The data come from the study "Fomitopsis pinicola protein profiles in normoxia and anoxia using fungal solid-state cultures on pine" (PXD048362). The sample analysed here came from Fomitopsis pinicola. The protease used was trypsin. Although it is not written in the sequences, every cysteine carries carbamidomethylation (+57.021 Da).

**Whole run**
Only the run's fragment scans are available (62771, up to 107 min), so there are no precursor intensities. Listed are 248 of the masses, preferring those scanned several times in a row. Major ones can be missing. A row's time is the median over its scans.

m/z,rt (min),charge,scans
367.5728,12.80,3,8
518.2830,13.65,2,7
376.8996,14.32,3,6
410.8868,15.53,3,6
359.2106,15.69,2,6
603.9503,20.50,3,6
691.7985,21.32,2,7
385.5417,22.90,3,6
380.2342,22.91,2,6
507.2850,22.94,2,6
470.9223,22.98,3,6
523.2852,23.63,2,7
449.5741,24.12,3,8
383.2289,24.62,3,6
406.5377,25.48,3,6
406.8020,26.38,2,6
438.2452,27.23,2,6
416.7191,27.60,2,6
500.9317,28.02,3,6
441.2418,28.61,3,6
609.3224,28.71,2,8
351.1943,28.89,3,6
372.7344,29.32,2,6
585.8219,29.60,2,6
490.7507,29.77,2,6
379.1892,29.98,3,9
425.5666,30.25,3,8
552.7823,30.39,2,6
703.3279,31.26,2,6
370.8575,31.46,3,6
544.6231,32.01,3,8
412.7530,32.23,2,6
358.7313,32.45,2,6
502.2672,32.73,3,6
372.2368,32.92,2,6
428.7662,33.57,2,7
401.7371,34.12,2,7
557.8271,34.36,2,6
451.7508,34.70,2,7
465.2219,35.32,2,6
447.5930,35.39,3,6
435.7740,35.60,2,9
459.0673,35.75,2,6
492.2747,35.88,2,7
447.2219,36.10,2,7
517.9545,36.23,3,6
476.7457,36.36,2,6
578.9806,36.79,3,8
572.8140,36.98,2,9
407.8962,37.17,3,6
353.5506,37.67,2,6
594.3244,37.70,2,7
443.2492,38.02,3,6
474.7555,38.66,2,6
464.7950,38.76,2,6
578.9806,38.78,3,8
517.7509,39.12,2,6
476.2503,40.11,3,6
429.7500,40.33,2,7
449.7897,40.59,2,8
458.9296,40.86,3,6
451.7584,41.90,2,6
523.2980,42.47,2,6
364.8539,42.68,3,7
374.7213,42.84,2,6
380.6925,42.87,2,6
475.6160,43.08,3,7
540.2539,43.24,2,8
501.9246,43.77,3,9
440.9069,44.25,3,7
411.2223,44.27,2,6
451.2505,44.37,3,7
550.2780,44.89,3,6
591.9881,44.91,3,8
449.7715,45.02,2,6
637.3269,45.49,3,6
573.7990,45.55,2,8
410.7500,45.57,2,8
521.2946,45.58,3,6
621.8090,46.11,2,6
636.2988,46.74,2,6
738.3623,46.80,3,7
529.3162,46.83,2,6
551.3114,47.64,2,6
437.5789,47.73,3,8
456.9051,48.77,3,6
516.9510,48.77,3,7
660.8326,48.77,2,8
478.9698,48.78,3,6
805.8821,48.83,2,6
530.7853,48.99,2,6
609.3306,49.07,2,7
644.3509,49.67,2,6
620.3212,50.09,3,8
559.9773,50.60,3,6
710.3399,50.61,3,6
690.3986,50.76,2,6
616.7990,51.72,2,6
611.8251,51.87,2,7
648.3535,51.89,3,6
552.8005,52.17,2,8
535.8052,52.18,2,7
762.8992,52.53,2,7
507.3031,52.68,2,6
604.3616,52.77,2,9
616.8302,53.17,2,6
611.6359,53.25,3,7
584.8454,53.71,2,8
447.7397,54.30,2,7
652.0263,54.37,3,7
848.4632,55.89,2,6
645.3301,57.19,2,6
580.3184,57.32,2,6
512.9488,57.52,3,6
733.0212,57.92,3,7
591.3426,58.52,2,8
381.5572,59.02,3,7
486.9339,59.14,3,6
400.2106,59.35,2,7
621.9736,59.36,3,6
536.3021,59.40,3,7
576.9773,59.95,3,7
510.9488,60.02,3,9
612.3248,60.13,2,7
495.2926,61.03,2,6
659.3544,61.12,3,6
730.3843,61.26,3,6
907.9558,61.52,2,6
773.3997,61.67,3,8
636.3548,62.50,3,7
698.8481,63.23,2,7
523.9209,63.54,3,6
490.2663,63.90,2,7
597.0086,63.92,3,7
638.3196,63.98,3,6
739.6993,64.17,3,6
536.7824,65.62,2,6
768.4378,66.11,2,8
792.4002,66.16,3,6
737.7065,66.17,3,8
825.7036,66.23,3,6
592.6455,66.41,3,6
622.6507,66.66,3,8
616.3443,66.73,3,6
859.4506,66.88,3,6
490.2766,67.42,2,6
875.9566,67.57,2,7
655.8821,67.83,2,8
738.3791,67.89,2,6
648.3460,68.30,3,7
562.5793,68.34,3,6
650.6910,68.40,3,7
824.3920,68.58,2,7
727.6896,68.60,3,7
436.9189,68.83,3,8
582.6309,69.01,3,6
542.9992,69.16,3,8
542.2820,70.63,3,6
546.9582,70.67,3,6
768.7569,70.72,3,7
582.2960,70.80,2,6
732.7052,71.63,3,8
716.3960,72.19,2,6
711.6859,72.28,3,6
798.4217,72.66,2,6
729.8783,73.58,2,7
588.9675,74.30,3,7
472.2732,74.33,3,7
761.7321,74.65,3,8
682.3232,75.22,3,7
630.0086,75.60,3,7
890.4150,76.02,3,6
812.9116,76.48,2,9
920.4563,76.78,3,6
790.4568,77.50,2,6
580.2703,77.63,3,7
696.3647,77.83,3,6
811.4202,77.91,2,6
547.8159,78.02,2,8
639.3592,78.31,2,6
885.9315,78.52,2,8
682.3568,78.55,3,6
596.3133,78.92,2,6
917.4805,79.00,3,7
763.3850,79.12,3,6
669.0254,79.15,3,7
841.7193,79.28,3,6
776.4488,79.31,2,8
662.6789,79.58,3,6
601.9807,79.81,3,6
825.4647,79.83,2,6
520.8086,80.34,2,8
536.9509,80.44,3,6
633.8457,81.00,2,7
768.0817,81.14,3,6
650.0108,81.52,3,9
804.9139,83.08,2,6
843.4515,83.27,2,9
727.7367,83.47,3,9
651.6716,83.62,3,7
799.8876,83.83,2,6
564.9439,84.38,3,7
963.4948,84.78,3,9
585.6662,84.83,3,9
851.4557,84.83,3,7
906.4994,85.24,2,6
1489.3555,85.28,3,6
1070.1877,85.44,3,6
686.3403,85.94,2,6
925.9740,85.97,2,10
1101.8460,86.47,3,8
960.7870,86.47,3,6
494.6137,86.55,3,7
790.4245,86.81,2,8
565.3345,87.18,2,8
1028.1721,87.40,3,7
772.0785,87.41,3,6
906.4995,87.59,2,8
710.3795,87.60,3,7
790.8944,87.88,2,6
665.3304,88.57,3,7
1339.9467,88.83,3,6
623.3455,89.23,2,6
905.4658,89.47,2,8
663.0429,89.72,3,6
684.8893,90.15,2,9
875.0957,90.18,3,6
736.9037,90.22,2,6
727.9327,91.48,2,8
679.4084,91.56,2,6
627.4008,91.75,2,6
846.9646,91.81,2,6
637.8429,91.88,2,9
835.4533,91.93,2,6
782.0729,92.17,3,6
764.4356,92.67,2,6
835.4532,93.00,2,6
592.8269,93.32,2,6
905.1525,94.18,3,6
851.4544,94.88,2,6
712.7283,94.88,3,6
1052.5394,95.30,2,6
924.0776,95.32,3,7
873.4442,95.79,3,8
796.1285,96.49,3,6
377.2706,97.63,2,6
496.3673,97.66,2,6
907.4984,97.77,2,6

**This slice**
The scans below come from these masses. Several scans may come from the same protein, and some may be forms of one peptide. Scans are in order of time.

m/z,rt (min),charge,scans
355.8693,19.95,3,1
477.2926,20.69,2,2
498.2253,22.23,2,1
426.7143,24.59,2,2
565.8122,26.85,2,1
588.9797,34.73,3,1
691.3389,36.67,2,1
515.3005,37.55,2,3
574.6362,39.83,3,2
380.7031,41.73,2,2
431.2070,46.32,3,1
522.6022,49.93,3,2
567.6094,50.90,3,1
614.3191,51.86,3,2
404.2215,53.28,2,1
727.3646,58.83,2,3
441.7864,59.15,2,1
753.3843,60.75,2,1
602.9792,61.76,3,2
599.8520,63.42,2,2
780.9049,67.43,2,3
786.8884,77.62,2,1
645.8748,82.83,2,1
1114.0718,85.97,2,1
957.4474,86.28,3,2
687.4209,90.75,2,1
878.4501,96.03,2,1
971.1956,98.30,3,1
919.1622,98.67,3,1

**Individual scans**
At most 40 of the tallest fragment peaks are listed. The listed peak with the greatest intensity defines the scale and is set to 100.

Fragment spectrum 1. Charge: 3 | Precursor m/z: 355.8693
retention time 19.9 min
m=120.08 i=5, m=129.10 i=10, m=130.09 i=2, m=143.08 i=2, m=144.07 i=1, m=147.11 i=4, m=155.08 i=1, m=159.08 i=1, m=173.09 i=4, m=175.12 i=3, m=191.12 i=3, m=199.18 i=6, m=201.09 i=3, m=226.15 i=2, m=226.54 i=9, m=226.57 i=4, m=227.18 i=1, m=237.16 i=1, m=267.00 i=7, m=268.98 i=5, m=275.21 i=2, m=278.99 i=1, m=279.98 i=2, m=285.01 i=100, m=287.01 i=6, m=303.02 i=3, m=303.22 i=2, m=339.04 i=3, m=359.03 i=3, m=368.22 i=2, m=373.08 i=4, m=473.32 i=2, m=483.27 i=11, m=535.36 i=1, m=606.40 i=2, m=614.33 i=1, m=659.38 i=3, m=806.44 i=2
First choice: AADTTAFIKK
Certainty: fairly confident, 90%
Close rivals: none close
Interpreted peaks: [(120.08, "imm F"), (129.10, "y1-H2O"), (130.09, "y1-NH3"), (143.08, "b2"), (147.11, "y1"), (275.21, "y2"), (535.36, "y4"), (606.40, "y5")]

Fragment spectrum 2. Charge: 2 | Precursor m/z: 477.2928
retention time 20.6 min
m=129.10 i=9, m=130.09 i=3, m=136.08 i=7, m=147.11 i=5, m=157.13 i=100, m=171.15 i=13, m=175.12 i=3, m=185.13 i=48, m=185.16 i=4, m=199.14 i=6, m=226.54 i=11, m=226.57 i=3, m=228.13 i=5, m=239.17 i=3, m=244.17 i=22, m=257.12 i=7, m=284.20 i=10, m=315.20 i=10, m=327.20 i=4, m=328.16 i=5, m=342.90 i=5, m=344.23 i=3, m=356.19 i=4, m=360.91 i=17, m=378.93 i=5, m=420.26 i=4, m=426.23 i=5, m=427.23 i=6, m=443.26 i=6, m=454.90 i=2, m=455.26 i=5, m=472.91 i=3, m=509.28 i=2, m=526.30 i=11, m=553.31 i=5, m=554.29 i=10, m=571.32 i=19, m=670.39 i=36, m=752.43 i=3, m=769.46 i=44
First choice: AIVVQQAPK
Certainty: confident, 99%
Close rivals: none close
Interpreted peaks: [(129.10, "y1-H2O"), (130.09, "y1-NH3"), (147.11, "y1"), (157.13, "a2"), (171.15, "internal-VV-CO"), (185.13, "b2"), (199.14, "internal-VV"), (228.13, "internal-VQ"), (244.17, "y2"), (257.12, "internal-QQ"), (284.20, "b3"), (315.20, "y3"), (327.20, "internal-VVQ"), (328.16, "internal-QQA"), (356.19, "internal-VQQ"), (426.23, "y4-NH3"), (427.23, "internal-VQQA"), (443.26, "y4"), (455.26, "internal-VVQQ"), (554.29, "y5-NH3"), (571.32, "y5"), (670.39, "y6"), (752.43, "y7-NH3"), (769.46, "y7")]

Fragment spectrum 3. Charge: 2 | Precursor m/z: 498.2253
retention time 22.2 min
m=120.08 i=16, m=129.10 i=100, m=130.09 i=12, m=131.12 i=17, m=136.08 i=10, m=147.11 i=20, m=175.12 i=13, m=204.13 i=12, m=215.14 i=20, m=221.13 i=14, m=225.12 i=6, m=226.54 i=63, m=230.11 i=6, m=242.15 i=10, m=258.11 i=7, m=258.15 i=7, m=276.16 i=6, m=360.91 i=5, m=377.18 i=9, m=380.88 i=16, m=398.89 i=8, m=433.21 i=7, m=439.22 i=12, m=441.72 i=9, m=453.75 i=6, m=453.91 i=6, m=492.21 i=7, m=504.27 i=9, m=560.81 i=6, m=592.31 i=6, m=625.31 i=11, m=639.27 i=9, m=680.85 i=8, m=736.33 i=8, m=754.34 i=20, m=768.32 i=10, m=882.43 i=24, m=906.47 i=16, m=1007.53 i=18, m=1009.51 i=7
First choice: LNEFDSDR
Certainty: fairly confident, 90%
Close rivals: none close
Interpreted peaks: [(120.08, "imm F"), (175.12, "y1"), (377.18, "y3"), (492.21, "y4"), (639.27, "y5"), (768.32, "y6")]

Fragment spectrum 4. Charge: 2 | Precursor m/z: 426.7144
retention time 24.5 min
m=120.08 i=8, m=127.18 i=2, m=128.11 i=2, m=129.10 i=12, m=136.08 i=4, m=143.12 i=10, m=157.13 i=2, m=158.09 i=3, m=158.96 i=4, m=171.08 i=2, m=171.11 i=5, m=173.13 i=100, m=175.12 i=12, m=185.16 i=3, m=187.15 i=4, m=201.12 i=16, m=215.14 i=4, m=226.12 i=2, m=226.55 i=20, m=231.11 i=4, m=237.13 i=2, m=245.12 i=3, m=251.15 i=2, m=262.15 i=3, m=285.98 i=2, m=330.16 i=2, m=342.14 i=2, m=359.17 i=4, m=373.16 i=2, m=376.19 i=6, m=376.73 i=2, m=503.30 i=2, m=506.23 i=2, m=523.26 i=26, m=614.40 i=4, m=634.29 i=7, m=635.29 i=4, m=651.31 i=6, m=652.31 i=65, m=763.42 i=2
First choice: SLEFNSR
Certainty: confident, 99%
Close rivals: none close
Interpreted peaks: [(120.08, "imm F"), (158.09, "y1-NH3"), (173.13, "a2"), (175.12, "y1"), (201.12, "b2"), (245.12, "y2-NH3"), (262.15, "y2"), (359.17, "y3-NH3"), (376.19, "y3"), (506.23, "y4-NH3"), (523.26, "y4"), (634.29, "y5-H2O"), (652.31, "y5")]

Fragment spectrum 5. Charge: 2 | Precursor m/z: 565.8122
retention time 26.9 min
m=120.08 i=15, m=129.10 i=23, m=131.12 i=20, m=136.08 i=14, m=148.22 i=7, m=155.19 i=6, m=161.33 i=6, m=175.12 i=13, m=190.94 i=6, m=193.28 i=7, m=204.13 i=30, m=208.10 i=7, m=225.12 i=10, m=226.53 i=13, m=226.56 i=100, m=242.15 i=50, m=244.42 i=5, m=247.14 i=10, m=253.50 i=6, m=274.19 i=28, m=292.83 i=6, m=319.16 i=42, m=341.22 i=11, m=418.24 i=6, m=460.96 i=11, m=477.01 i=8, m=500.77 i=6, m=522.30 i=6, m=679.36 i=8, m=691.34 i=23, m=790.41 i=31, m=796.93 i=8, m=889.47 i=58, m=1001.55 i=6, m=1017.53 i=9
First choice: IQVVSNTDVR
Certainty: confident, 99%
Close rivals: none close
Interpreted peaks: [(175.12, "y1"), (225.12, "b2-NH3"), (242.15, "b2"), (274.19, "y2"), (341.22, "b3"), (691.34, "y6"), (790.41, "y7"), (889.47, "y8"), (1017.53, "y9")]

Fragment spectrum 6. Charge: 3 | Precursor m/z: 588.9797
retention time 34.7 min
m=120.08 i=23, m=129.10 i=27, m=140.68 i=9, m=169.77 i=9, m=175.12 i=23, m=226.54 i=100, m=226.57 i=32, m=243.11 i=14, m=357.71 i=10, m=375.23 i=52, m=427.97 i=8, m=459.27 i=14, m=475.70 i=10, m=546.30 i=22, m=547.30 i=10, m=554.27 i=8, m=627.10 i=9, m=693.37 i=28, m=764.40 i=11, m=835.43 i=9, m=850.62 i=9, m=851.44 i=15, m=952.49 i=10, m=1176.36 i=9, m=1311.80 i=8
First choice: AKDKDAIATSAFSGLNR
Certainty: fairly confident, 90%
Close rivals: none close
Interpreted peaks: [(120.08, "imm F"), (175.12, "y1"), (459.27, "y4"), (546.30, "y5"), (693.37, "y6"), (764.40, "y7"), (851.44, "y8"), (952.49, "y9")]

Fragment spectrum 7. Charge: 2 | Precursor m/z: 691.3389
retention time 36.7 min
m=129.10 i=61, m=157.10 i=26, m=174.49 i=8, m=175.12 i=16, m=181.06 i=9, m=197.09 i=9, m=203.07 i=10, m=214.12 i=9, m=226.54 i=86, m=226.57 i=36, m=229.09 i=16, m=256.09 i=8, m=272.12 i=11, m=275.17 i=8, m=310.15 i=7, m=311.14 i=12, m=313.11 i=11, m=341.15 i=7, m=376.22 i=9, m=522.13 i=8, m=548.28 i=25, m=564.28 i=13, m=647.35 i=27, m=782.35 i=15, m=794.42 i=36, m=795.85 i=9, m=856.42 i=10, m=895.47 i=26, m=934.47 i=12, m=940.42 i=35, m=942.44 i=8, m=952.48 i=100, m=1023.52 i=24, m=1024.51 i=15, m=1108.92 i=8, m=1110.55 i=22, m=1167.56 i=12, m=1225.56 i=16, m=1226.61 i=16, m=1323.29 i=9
First choice: GVDSAGTFVNASTR
Certainty: confident, 99%
Close rivals: none close
Interpreted peaks: [(129.10, "a2"), (157.10, "b2"), (175.12, "y1"), (203.07, "internal-DS"), (272.12, "b3"), (341.15, "b4-H2O"), (548.28, "y5"), (647.35, "y6"), (794.42, "y7"), (895.47, "y8"), (934.47, "y9-H2O"), (952.48, "y9"), (1023.52, "y10"), (1110.55, "y11")]
Likely co-fragmented peptide: VNGGLGTSMGMTGAK, charge 2, m/z 690.83; its peaks: b2 214.12, y4 376.22, y6 564.28, y10 940.42, y13 1167.56

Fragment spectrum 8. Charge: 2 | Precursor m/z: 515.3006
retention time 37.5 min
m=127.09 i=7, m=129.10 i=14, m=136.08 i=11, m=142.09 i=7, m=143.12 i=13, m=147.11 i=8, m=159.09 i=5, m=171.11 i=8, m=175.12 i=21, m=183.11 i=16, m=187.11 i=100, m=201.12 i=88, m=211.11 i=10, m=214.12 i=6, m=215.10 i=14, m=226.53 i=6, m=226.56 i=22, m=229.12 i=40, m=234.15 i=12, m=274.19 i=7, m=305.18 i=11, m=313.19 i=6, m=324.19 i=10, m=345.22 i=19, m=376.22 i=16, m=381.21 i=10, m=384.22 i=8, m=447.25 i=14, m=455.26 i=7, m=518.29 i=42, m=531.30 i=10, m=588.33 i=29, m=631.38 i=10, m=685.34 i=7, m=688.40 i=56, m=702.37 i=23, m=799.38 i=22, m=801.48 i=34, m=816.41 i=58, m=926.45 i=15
First choice: no reliable match

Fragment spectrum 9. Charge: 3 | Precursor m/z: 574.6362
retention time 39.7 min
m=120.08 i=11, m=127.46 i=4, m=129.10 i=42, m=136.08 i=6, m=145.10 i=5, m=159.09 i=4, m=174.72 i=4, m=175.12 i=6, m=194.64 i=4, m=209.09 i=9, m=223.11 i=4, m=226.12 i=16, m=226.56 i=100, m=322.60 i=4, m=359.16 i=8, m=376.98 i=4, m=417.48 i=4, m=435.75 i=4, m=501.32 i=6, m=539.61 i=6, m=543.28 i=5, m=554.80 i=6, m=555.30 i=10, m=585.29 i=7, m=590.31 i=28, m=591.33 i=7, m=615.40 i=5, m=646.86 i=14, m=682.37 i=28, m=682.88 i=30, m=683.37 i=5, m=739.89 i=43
First choice: DKDAIATSAFSGLNRR
Certainty: fairly confident, 90%
Close rivals: none close
Interpreted peaks: [(120.08, "imm F"), (175.12, "y1"), (226.12, "b2-H2O"), (359.16, "b3"), (543.28, "b5"), (554.80, "y10 2+"), (590.31, "y11 2+"), (646.86, "y12 2+"), (682.37, "y13 2+"), (682.88, "y13 2+ iso1"), (739.89, "y14 2+")]

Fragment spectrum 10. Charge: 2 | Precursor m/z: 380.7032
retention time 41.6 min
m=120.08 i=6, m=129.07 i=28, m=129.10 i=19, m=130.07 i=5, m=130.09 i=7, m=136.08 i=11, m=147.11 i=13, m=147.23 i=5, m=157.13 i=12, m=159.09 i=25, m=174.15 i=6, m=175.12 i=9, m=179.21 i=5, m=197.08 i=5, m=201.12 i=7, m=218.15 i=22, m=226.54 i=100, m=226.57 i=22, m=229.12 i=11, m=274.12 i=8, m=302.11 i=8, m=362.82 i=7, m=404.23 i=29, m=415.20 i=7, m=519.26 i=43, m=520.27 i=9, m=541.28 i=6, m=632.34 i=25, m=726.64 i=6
First choice: GALDWAK
Certainty: confident, 98%
Close rivals: none close
Interpreted peaks: [(129.07, "b2"), (129.10, "y1-H2O"), (130.09, "y1-NH3"), (147.11, "y1"), (159.09, "imm W"), (201.12, "y2-NH3"), (218.15, "y2"), (229.12, "internal-LD"), (274.12, "internal-DW-CO"), (302.11, "internal-DW"), (404.23, "y3"), (415.20, "internal-LDW"), (519.26, "y4"), (632.34, "y5")]

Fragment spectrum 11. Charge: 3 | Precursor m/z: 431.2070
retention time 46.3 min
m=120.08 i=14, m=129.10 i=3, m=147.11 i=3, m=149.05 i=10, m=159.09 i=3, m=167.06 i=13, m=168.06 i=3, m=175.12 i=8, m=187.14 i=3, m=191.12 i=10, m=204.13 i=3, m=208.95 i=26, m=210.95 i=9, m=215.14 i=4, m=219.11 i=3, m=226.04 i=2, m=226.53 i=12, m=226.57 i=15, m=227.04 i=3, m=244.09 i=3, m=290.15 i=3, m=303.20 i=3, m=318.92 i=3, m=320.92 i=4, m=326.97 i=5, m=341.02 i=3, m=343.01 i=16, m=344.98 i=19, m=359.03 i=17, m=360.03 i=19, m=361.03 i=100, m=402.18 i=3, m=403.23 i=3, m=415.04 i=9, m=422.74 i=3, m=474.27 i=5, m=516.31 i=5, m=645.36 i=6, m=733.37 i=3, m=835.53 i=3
First choice: GTDVWGWSLDR
Certainty: tentative, 55%
Close rivals: none close
Interpreted peaks: [(159.09, "imm W"), (175.12, "y1"), (290.15, "y2"), (403.23, "y3"), (733.37, "y6")]

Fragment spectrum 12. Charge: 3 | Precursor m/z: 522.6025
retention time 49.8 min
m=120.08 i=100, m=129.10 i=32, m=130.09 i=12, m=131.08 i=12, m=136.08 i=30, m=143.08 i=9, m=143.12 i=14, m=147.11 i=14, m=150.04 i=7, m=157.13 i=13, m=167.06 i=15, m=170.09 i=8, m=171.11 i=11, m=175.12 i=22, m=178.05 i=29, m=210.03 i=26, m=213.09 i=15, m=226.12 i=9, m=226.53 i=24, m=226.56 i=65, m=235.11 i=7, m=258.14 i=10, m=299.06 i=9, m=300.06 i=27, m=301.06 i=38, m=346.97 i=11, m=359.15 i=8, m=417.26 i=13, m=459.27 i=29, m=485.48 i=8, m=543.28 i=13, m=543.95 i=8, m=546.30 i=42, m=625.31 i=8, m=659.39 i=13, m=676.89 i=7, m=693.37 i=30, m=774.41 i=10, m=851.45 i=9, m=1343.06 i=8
Relative to scan 9, the neutral mass is about 156.10 Da lighter. Shared peaks include that scan's b3, b5 and y1.
First choice: DKDAIATSAFSGLNR
Certainty: confident, 99%
Close rivals: none close
Interpreted peaks: [(120.08, "imm F"), (175.12, "y1"), (226.12, "b2-H2O"), (258.14, "internal-SGL"), (359.15, "b3"), (459.27, "y4"), (543.28, "b5"), (546.30, "y5"), (693.37, "y6"), (851.45, "y8")]

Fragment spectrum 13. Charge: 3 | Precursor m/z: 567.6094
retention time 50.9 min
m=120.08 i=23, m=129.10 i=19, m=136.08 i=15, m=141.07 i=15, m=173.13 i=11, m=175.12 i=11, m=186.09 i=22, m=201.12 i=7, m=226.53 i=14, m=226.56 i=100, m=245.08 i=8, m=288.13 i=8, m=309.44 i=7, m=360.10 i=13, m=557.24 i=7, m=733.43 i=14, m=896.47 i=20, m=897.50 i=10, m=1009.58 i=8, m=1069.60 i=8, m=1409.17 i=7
First choice: ANFDEDLYTTKLDR
Certainty: fairly confident, 90%
Close rivals: none close
Interpreted peaks: [(120.08, "imm F"), (136.08, "imm Y"), (175.12, "y1"), (186.09, "b2"), (360.10, "internal-DED"), (733.43, "y6"), (896.47, "y7"), (1009.58, "y8")]

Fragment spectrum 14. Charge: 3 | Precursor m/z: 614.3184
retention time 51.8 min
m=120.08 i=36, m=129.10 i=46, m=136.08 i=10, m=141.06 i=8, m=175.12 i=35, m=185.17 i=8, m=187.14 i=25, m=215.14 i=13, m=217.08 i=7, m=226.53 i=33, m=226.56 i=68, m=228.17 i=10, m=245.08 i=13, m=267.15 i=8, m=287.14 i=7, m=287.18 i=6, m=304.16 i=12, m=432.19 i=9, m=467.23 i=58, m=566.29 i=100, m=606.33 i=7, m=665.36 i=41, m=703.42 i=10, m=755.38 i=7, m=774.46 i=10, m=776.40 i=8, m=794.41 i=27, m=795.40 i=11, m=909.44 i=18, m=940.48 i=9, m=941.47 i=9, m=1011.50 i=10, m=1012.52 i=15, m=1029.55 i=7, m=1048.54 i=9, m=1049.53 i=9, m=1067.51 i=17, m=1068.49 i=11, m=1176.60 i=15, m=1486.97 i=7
First choice: VKTLNFAGTDEVVYER
Certainty: confident, 98%
Close rivals: none close
Interpreted peaks: [(120.08, "imm F"), (136.08, "imm Y"), (175.12, "y1"), (187.14, "internal-TL-CO"), (215.14, "internal-TL"), (217.08, "internal-TD"), (228.17, "b2"), (245.08, "internal-DE"), (287.14, "y2-NH3"), (304.16, "y2"), (467.23, "y3"), (566.29, "y4"), (665.36, "y5"), (703.42, "b6"), (774.46, "b7"), (776.40, "y6-H2O"), (794.41, "y6"), (909.44, "y7"), (1029.55, "b10-H2O"), (1067.51, "y9"), (1176.60, "b11")]

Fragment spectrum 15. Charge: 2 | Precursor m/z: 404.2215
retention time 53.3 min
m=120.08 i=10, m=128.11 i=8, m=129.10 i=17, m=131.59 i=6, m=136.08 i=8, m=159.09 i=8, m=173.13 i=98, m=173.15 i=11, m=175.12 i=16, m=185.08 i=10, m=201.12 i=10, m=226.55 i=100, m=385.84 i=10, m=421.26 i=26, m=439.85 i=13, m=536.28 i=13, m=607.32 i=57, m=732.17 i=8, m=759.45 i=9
First choice: SIADVFR
Certainty: fairly confident, 95%
Close rivals: none close
Interpreted peaks: [(120.08, "imm F"), (173.13, "a2"), (175.12, "y1"), (201.12, "b2"), (421.26, "y3"), (536.28, "y4"), (607.32, "y5")]

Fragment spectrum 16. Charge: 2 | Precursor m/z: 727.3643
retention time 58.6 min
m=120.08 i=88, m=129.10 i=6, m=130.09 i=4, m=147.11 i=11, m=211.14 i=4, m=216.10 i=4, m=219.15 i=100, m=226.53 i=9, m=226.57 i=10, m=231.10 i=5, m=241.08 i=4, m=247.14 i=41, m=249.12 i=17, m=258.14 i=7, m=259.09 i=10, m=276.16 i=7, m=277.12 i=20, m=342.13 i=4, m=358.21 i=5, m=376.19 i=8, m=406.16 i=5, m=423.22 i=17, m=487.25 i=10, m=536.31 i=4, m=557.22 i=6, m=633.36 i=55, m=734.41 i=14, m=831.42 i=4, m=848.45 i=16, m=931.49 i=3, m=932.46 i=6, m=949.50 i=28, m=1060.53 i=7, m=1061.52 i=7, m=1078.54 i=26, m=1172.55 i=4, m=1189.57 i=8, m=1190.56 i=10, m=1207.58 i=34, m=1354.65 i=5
First choice: VFEETNTPLFEK
Certainty: confident, 99%
Close rivals: none close
Interpreted peaks: [(120.08, "imm F"), (129.10, "y1-H2O"), (130.09, "y1-NH3"), (147.11, "y1"), (211.14, "internal-PL"), (216.10, "internal-TN"), (219.15, "a2"), (231.10, "internal-ET"), (241.08, "internal-EE-H2O"), (247.14, "b2"), (249.12, "internal-FE-CO"), (258.14, "y2-H2O"), (259.09, "internal-EE"), (276.16, "y2"), (277.12, "internal-FE"), (358.21, "internal-PLF"), (376.19, "b3"), (406.16, "internal-FEE"), (423.22, "y3"), (487.25, "internal-PLFE"), (536.31, "y4"), (633.36, "y5"), (734.41, "y6"), (831.42, "y7-NH3"), (848.45, "y7"), (931.49, "y8-H2O"), (949.50, "y8"), (1060.53, "y9-H2O"), (1061.52, "y9-NH3"), (1078.54, "y9"), (1189.57, "y10-H2O"), (1190.56, "y10-NH3"), (1207.58, "y10"), (1354.65, "y11")]

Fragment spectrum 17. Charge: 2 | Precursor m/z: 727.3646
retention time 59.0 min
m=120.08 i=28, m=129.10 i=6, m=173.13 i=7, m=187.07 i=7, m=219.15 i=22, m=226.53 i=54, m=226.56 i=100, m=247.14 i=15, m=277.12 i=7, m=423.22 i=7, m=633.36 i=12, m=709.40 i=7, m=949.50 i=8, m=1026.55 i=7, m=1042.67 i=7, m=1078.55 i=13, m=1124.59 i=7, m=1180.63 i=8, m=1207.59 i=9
The same precursor as scan 16 and at about the same time. Shared peaks include scan 16's b2, y3, y5, y8, y9 and y10.
First choice: VFEETNTPLFEK
Certainty: fairly confident, 90%
Close rivals: none close
Interpreted peaks: [(120.08, "imm F"), (129.10, "y1-H2O"), (219.15, "a2"), (247.14, "b2"), (423.22, "y3"), (633.36, "y5"), (949.50, "y8"), (1078.55, "y9"), (1207.59, "y10")]

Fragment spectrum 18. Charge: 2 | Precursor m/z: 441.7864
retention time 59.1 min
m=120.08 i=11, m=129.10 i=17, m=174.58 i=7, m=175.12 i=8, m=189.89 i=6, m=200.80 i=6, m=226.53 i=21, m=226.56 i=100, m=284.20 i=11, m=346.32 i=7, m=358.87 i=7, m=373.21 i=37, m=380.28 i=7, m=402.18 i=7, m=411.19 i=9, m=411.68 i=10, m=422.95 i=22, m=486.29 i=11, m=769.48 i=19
First choice: LGLLLPEK
Certainty: confident, 98%
Close rivals: none close
Interpreted peaks: [(129.10, "y1-H2O"), (284.20, "b3"), (373.21, "y3"), (486.29, "y4"), (769.48, "y7")]

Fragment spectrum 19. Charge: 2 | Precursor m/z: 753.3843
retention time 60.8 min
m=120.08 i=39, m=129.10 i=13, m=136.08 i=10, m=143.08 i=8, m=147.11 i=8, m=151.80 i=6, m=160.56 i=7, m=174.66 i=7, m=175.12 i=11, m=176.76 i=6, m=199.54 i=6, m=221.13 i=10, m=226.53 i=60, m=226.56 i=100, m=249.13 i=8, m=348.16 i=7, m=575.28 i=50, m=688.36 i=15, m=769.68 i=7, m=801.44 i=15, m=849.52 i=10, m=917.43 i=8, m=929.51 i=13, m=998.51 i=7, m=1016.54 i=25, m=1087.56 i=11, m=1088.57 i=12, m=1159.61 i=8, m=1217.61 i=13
First choice: AAFEASQLIPSSER
Certainty: confident, 99%
Close rivals: none close
Interpreted peaks: [(120.08, "imm F"), (143.08, "b2"), (175.12, "y1"), (575.28, "y5"), (688.36, "y6"), (801.44, "y7"), (929.51, "y8"), (1016.54, "y9")]

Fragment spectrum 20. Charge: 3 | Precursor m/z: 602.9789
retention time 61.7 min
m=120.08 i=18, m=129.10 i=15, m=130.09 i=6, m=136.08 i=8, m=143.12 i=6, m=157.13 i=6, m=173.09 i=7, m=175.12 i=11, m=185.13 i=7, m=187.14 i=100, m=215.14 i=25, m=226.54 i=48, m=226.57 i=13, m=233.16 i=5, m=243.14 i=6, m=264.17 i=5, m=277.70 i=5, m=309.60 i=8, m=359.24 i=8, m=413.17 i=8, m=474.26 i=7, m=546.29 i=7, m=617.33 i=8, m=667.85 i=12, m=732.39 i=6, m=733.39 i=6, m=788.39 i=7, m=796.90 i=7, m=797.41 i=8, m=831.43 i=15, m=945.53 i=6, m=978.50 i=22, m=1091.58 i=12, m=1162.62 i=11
First choice: TLEETAALFDNKDLAR
Certainty: confident, 99%
Close rivals: none close
Interpreted peaks: [(120.08, "imm F"), (157.13, "internal-AL-CO"), (173.09, "internal-TA"), (175.12, "y1"), (185.13, "internal-AL"), (187.14, "a2"), (215.14, "b2"), (243.14, "internal-LE"), (359.24, "y3"), (474.26, "y4"), (546.29, "y9 2+"), (617.33, "y11 2+"), (667.85, "y12 2+"), (732.39, "y13 2+"), (788.39, "y14-NH3 2+"), (796.90, "y14 2+"), (831.43, "y7"), (978.50, "y8"), (1091.58, "y9"), (1162.62, "y10")]

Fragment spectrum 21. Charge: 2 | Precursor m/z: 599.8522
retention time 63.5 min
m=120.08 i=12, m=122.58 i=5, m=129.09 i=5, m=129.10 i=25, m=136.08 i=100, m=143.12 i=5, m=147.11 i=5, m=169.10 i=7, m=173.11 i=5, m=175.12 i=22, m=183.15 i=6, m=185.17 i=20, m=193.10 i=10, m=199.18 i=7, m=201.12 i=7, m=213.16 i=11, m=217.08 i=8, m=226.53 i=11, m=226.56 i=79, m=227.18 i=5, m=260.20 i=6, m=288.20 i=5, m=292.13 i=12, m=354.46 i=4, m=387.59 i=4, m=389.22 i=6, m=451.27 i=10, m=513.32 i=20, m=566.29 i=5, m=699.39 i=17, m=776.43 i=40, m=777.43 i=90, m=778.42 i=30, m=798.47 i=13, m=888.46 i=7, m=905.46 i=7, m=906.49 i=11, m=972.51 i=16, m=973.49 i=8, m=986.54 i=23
First choice: VLSTVWPAVAR
Certainty: confident, 99%
Close rivals: none close
Interpreted peaks: [(175.12, "y1"), (185.17, "a2"), (213.16, "b2"), (513.32, "y5"), (699.39, "y6"), (798.47, "y7"), (986.54, "y9")]
Likely co-fragmented peptide: AGYEPLDYIR, charge 2, m/z 598.80; its peaks: y2 288.20, b3 292.13, y3 451.27, y4 566.29, y6 776.43

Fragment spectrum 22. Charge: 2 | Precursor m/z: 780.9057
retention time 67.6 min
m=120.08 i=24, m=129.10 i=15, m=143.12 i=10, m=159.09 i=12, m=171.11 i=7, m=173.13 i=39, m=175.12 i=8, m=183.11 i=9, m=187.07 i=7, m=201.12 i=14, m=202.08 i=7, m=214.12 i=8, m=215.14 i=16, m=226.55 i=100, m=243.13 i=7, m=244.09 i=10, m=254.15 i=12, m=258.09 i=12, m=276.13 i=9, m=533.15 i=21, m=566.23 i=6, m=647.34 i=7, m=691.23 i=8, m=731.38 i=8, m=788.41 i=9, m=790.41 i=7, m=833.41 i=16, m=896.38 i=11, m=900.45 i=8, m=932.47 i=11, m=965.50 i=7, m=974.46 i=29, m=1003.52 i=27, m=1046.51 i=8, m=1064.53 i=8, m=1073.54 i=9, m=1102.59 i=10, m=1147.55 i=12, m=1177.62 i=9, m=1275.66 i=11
First choice: GINSSVAVWQDVTGK
Certainty: fairly confident, 90%
Close rivals: none close
Interpreted peaks: [(129.10, "y1-H2O"), (143.12, "a2"), (159.09, "imm W"), (171.11, "b2"), (647.34, "y6"), (833.41, "y7"), (932.47, "y8"), (1003.52, "y9"), (1102.59, "y10")]

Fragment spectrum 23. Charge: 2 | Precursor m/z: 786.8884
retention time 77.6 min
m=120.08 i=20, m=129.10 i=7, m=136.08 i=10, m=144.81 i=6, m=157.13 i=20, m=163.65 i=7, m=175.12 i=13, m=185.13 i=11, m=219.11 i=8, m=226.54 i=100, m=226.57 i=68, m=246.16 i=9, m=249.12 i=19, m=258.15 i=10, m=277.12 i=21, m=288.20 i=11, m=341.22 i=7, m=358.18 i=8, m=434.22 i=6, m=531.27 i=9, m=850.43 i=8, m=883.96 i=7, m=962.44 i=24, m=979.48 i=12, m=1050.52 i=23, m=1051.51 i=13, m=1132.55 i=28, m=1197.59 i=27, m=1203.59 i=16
First choice: EFVFAEYQIAEAR
Certainty: confident, 99%
Close rivals: none close
Interpreted peaks: [(120.08, "imm F"), (136.08, "imm Y"), (175.12, "y1"), (246.16, "y2"), (249.12, "a2"), (277.12, "b2"), (358.18, "b3-H2O"), (850.43, "y7"), (979.48, "y8"), (1050.52, "y9"), (1197.59, "y10")]
Likely co-fragmented peptide: VGTLAGISDDIEDLR, charge 2, m/z 787.41; its peaks: b3 258.15, y2 288.20, y8 962.44, y10 1132.55, y11 1203.59

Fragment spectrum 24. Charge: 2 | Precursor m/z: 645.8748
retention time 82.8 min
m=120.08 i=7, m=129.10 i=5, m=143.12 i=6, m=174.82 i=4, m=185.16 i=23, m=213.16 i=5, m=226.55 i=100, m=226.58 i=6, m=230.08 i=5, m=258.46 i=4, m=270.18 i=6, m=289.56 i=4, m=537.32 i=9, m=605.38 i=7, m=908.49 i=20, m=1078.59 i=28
First choice: IVGITSDFGLLR
Certainty: fairly confident, 90%
Close rivals: none close
Interpreted peaks: [(120.08, "imm F"), (185.16, "a2"), (213.16, "b2"), (270.18, "b3"), (605.38, "y5"), (908.49, "y8"), (1078.59, "y10")]

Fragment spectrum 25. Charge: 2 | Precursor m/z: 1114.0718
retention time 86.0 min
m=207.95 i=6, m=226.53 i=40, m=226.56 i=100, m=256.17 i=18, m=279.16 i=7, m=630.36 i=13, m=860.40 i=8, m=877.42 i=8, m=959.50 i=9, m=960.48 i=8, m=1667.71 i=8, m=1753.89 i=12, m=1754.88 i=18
First choice: ALAAFPNGAQDLVVDDGEGVLR
Certainty: tentative, 60%
Close rivals: none close
Interpreted peaks: [(256.17, "b3"), (630.36, "y6"), (860.40, "y8"), (959.50, "y9"), (1753.89, "y17")]

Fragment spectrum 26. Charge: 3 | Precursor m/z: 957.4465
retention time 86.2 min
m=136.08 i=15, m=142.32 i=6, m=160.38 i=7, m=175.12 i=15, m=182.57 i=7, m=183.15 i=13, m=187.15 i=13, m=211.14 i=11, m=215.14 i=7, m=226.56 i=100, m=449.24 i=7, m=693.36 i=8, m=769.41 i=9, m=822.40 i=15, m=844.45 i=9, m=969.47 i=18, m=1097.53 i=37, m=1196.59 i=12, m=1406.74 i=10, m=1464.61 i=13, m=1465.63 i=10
First choice: TLAYYHADGNDQDPLVQFEFEEIR
Certainty: fairly confident, 90%
Close rivals: none close
Interpreted peaks: [(136.08, "imm Y"), (175.12, "y1"), (183.15, "internal-PL-CO"), (187.15, "a2"), (211.14, "internal-PL"), (215.14, "b2"), (449.24, "b4"), (693.36, "y5"), (822.40, "y6"), (969.47, "y7"), (1097.53, "y8"), (1196.59, "y9"), (1406.74, "y11"), (1464.61, "b13")]

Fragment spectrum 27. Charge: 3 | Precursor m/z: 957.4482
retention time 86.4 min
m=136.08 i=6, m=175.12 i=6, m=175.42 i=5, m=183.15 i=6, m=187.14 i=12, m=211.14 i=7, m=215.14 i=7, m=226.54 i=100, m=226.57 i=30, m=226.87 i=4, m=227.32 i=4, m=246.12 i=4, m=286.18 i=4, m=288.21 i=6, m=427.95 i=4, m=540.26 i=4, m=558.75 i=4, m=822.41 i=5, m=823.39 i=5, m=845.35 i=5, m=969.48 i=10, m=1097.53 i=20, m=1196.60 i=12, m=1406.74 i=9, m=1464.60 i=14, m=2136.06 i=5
Same precursor as scan 26 and at about the same time. Recurring here: scan 26's b2, b13, y1, y6, y7, y8, y9 and y11.
First choice: TLAYYHADGNDQDPLVQFEFEEIR
Certainty: fairly confident, 90%
Close rivals: none close
Interpreted peaks: [(136.08, "imm Y"), (175.12, "y1"), (187.14, "a2"), (215.14, "b2"), (286.18, "b3"), (288.21, "y2"), (540.26, "y8-H2O 2+"), (822.41, "y6"), (969.48, "y7"), (1097.53, "y8"), (1196.60, "y9"), (1406.74, "y11"), (1464.60, "b13")]

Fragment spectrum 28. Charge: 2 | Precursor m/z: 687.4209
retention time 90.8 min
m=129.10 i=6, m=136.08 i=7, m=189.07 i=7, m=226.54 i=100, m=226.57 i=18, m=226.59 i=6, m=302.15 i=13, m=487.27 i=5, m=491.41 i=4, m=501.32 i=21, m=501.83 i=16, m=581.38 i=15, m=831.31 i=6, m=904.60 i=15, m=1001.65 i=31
First choice: MGLAPPLIPLVPR
Certainty: fairly confident, 90%
Close rivals: none close
Interpreted peaks: [(189.07, "b2"), (302.15, "b3"), (501.32, "y9 2+"), (581.38, "y5"), (904.60, "y8"), (1001.65, "y9")]

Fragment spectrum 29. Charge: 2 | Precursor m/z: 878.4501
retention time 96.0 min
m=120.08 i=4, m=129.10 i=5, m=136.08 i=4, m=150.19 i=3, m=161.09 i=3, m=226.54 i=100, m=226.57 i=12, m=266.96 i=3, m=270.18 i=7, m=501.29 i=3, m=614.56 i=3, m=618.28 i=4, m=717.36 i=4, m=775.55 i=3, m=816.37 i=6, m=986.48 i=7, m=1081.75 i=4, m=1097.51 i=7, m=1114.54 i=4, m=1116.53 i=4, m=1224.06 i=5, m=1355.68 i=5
First choice: GVLMGAIQGLFCAQYK
Certainty: fairly confident, 90%
Close rivals: none close
Interpreted peaks: [(120.08, "imm F"), (129.10, "a2"), (136.08, "imm Y"), (270.18, "b3"), (816.37, "y6"), (986.48, "y8"), (1097.51, "y9-NH3"), (1114.54, "y9"), (1355.68, "y12")]

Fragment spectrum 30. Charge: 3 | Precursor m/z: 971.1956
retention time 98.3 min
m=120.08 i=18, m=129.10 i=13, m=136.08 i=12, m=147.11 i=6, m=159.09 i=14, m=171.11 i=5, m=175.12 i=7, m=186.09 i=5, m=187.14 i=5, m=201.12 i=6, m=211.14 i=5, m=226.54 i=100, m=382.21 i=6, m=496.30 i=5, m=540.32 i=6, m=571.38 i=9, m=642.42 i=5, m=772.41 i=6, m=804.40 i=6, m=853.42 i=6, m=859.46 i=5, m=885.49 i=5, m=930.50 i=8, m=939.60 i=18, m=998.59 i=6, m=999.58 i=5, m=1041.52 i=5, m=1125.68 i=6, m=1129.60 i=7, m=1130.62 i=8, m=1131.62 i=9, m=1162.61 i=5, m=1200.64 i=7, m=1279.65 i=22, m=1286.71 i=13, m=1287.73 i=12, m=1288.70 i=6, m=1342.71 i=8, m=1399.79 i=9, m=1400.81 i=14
First choice: RGTIVMNLLSDAAQSQTWPTVAPLITK
Certainty: fairly confident, 90%
Close rivals: none close
Interpreted peaks: [(129.10, "y1-H2O"), (147.11, "y1"), (159.09, "imm W"), (571.38, "y5"), (642.42, "y6"), (772.41, "b7"), (885.49, "b8"), (939.60, "y9"), (998.59, "b9"), (1125.68, "y10"), (1200.64, "b11"), (1342.71, "b13")]

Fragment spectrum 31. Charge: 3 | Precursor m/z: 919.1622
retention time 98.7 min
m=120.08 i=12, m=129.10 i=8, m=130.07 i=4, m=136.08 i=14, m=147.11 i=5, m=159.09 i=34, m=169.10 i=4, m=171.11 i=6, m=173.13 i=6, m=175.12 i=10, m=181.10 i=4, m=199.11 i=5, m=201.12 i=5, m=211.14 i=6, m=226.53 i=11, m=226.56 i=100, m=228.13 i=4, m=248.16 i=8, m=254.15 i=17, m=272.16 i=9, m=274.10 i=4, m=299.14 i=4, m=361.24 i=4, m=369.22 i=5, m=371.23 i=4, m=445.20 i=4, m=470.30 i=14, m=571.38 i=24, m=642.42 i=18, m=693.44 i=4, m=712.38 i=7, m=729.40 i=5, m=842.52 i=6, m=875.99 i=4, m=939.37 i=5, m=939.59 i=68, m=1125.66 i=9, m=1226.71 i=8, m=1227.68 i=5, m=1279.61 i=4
Compared with scan 30, this peptide measures about 156.10 Da lighter. Shared peaks include scan 30's y1, y5, y6, y9 and y10. Shifted by that mass: scan 30's b8 to 729.40 (b7 here).
First choice: GTIVMNLLSDAAQSQTWPTVAPLITK
Certainty: fairly confident, 90%
Close rivals: none close
Interpreted peaks: [(129.10, "y1-H2O"), (147.11, "y1"), (159.09, "imm W"), (169.10, "internal-AP"), (171.11, "internal-VA"), (173.13, "internal-LS-CO"), (181.10, "internal-PT-H2O"), (199.11, "internal-PT"), (201.12, "internal-LS"), (211.14, "internal-PL"), (228.13, "internal-NL"), (248.16, "y2"), (254.15, "b3-H2O"), (272.16, "b3"), (274.10, "internal-SDA"), (361.24, "y3"), (369.22, "internal-PTVA"), (371.23, "b4"), (470.30, "y9 2+"), (571.38, "y5"), (642.42, "y6"), (712.38, "b7-NH3"), (729.40, "b7"), (939.59, "y9"), (1125.66, "y10"), (1226.71, "y11")]

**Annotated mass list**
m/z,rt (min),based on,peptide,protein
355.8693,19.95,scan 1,AADTTAFIKK,Multifunctional tryptophan biosynthesis protein (S8EKW2)
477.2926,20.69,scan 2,AIVVQQAPK,Ribosomal protein L22 (S8EQT1)
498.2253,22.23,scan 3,LNEFDSDR,Clathrin adaptor mu subunit (S8F7H6)
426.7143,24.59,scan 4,SLEFNSR,"Ketol-acid reductoisomerase, mitochondrial (S8E2N2)"
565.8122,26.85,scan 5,IQVVSNTDVR,Clathrin adaptor mu subunit (S8F7H6)
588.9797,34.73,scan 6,AKDKDAIATSAFSGLNR,Ribosomal protein L22 (S8EQT1)
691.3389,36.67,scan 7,GVDSAGTFVNASTR,glutamate-5-semialdehyde dehydrogenase (S8ECU8)
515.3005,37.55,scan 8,unknown,-
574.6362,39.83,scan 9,DKDAIATSAFSGLNRR,Ribosomal protein L22 (S8EQT1)
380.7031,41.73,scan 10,GALDWAK,"Ketol-acid reductoisomerase, mitochondrial (S8E2N2)"
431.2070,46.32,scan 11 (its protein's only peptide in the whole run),GTDVWGWSLDR (uncertain),"G-protein coupled receptors family 1 profile domain-containing protein (S8EL41), if the peptide is right (rests on one peptide)"
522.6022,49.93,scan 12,DKDAIATSAFSGLNR,Ribosomal protein L22 (S8EQT1)
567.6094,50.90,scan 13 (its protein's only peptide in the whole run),ANFDEDLYTTKLDR,LsmAD domain-containing protein (S8ERD8) (rests on one peptide)
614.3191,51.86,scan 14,VKTLNFAGTDEVVYER,"Ketol-acid reductoisomerase, mitochondrial (S8E2N2)"
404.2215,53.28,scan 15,SIADVFR,Clathrin adaptor mu subunit (S8F7H6)
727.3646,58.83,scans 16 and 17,VFEETNTPLFEK,"Ketol-acid reductoisomerase, mitochondrial (S8E2N2)"
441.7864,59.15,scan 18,LGLLLPEK,BPL/LPL catalytic domain-containing protein (S8EB72)
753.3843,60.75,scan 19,AAFEASQLIPSSER,glutamate-5-semialdehyde dehydrogenase (S8ECU8)
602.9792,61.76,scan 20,TLEETAALFDNKDLAR,Major facilitator superfamily (MFS) profile domain-containing protein (S8F5F9)
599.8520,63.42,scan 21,VLSTVWPAVAR,glutamate-5-semialdehyde dehydrogenase (S8ECU8)
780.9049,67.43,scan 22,GINSSVAVWQDVTGK,"Ketol-acid reductoisomerase, mitochondrial (S8E2N2)"
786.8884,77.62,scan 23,EFVFAEYQIAEAR,Multifunctional tryptophan biosynthesis protein (S8EKW2)
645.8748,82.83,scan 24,IVGITSDFGLLR,BPL/LPL catalytic domain-containing protein (S8EB72)
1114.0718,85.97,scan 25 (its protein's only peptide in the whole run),ALAAFPNGAQDLVVDDGEGVLR (uncertain),"N-acetyltransferase domain-containing protein (S8EKV5), if the peptide is right (rests on one peptide)"
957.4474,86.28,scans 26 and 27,TLAYYHADGNDQDPLVQFEFEEIR,Major facilitator superfamily (MFS) profile domain-containing protein (S8F5F9)
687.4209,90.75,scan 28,MGLAPPLIPLVPR,Multifunctional tryptophan biosynthesis protein (S8EKW2)
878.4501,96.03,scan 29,GVLMGAIQGLFCAQYK,"Ketol-acid reductoisomerase, mitochondrial (S8E2N2)"
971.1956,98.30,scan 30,RGTIVMNLLSDAAQSQTWPTVAPLITK,"Ketol-acid reductoisomerase, mitochondrial (S8E2N2)"
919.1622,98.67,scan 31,GTIVMNLLSDAAQSQTWPTVAPLITK,"Ketol-acid reductoisomerase, mitochondrial (S8E2N2)"

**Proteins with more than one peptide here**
- Scans 1, 23 and 28: 3 peptides of Multifunctional tryptophan biosynthesis protein (FOMPIDRAFT_1045515, S8EKW2, Fomitopsis schrenkii). These scans cover residues 46-58, 145-157 and 274-283 of its 290 residues.
- Scans 2, 6, 9 and 12: 4 peptides of Ribosomal protein L22 (FOMPIDRAFT_1021581, S8EQT1, Fomitopsis schrenkii). These scans cover residues 118-126 and 162-179 of its 191 residues.
- Scans 3, 5 and 15: 3 peptides of Clathrin adaptor mu subunit (FOMPIDRAFT_151657, S8F7H6, Fomitopsis schrenkii). These scans cover residues 27-43 and 245-252 of its 424 residues.
- Scans 4, 10, 14, 16, 17, 22, 29, 30 and 31: 8 peptides of Ketol-acid reductoisomerase, mitochondrial (FOMPIDRAFT_1024953, S8E2N2, Fomitopsis schrenkii). These scans cover residues 56-71, 145-171, 220-234, 269-284, 331-349 and 363-369 of its 404 residues.
- Scans 7, 19 and 21: 3 peptides of glutamate-5-semialdehyde dehydrogenase (FOMPIDRAFT_135963, S8ECU8, Fomitopsis schrenkii). These scans cover residues 18-31, 275-285 and 375-388 of its 463 residues.
- Scans 18 and 24: 2 peptides of BPL/LPL catalytic domain-containing protein (FOMPIDRAFT_1122273, S8EB72, Fomitopsis schrenkii). These scans cover residues 246-253 and 606-617 of its 655 residues.
- Scans 20, 26 and 27: 2 peptides of Major facilitator superfamily (MFS) profile domain-containing protein (FOMPIDRAFT_1129566, S8F5F9, Fomitopsis schrenkii). These scans cover residues 235-258 and 478-493 of its 527 residues.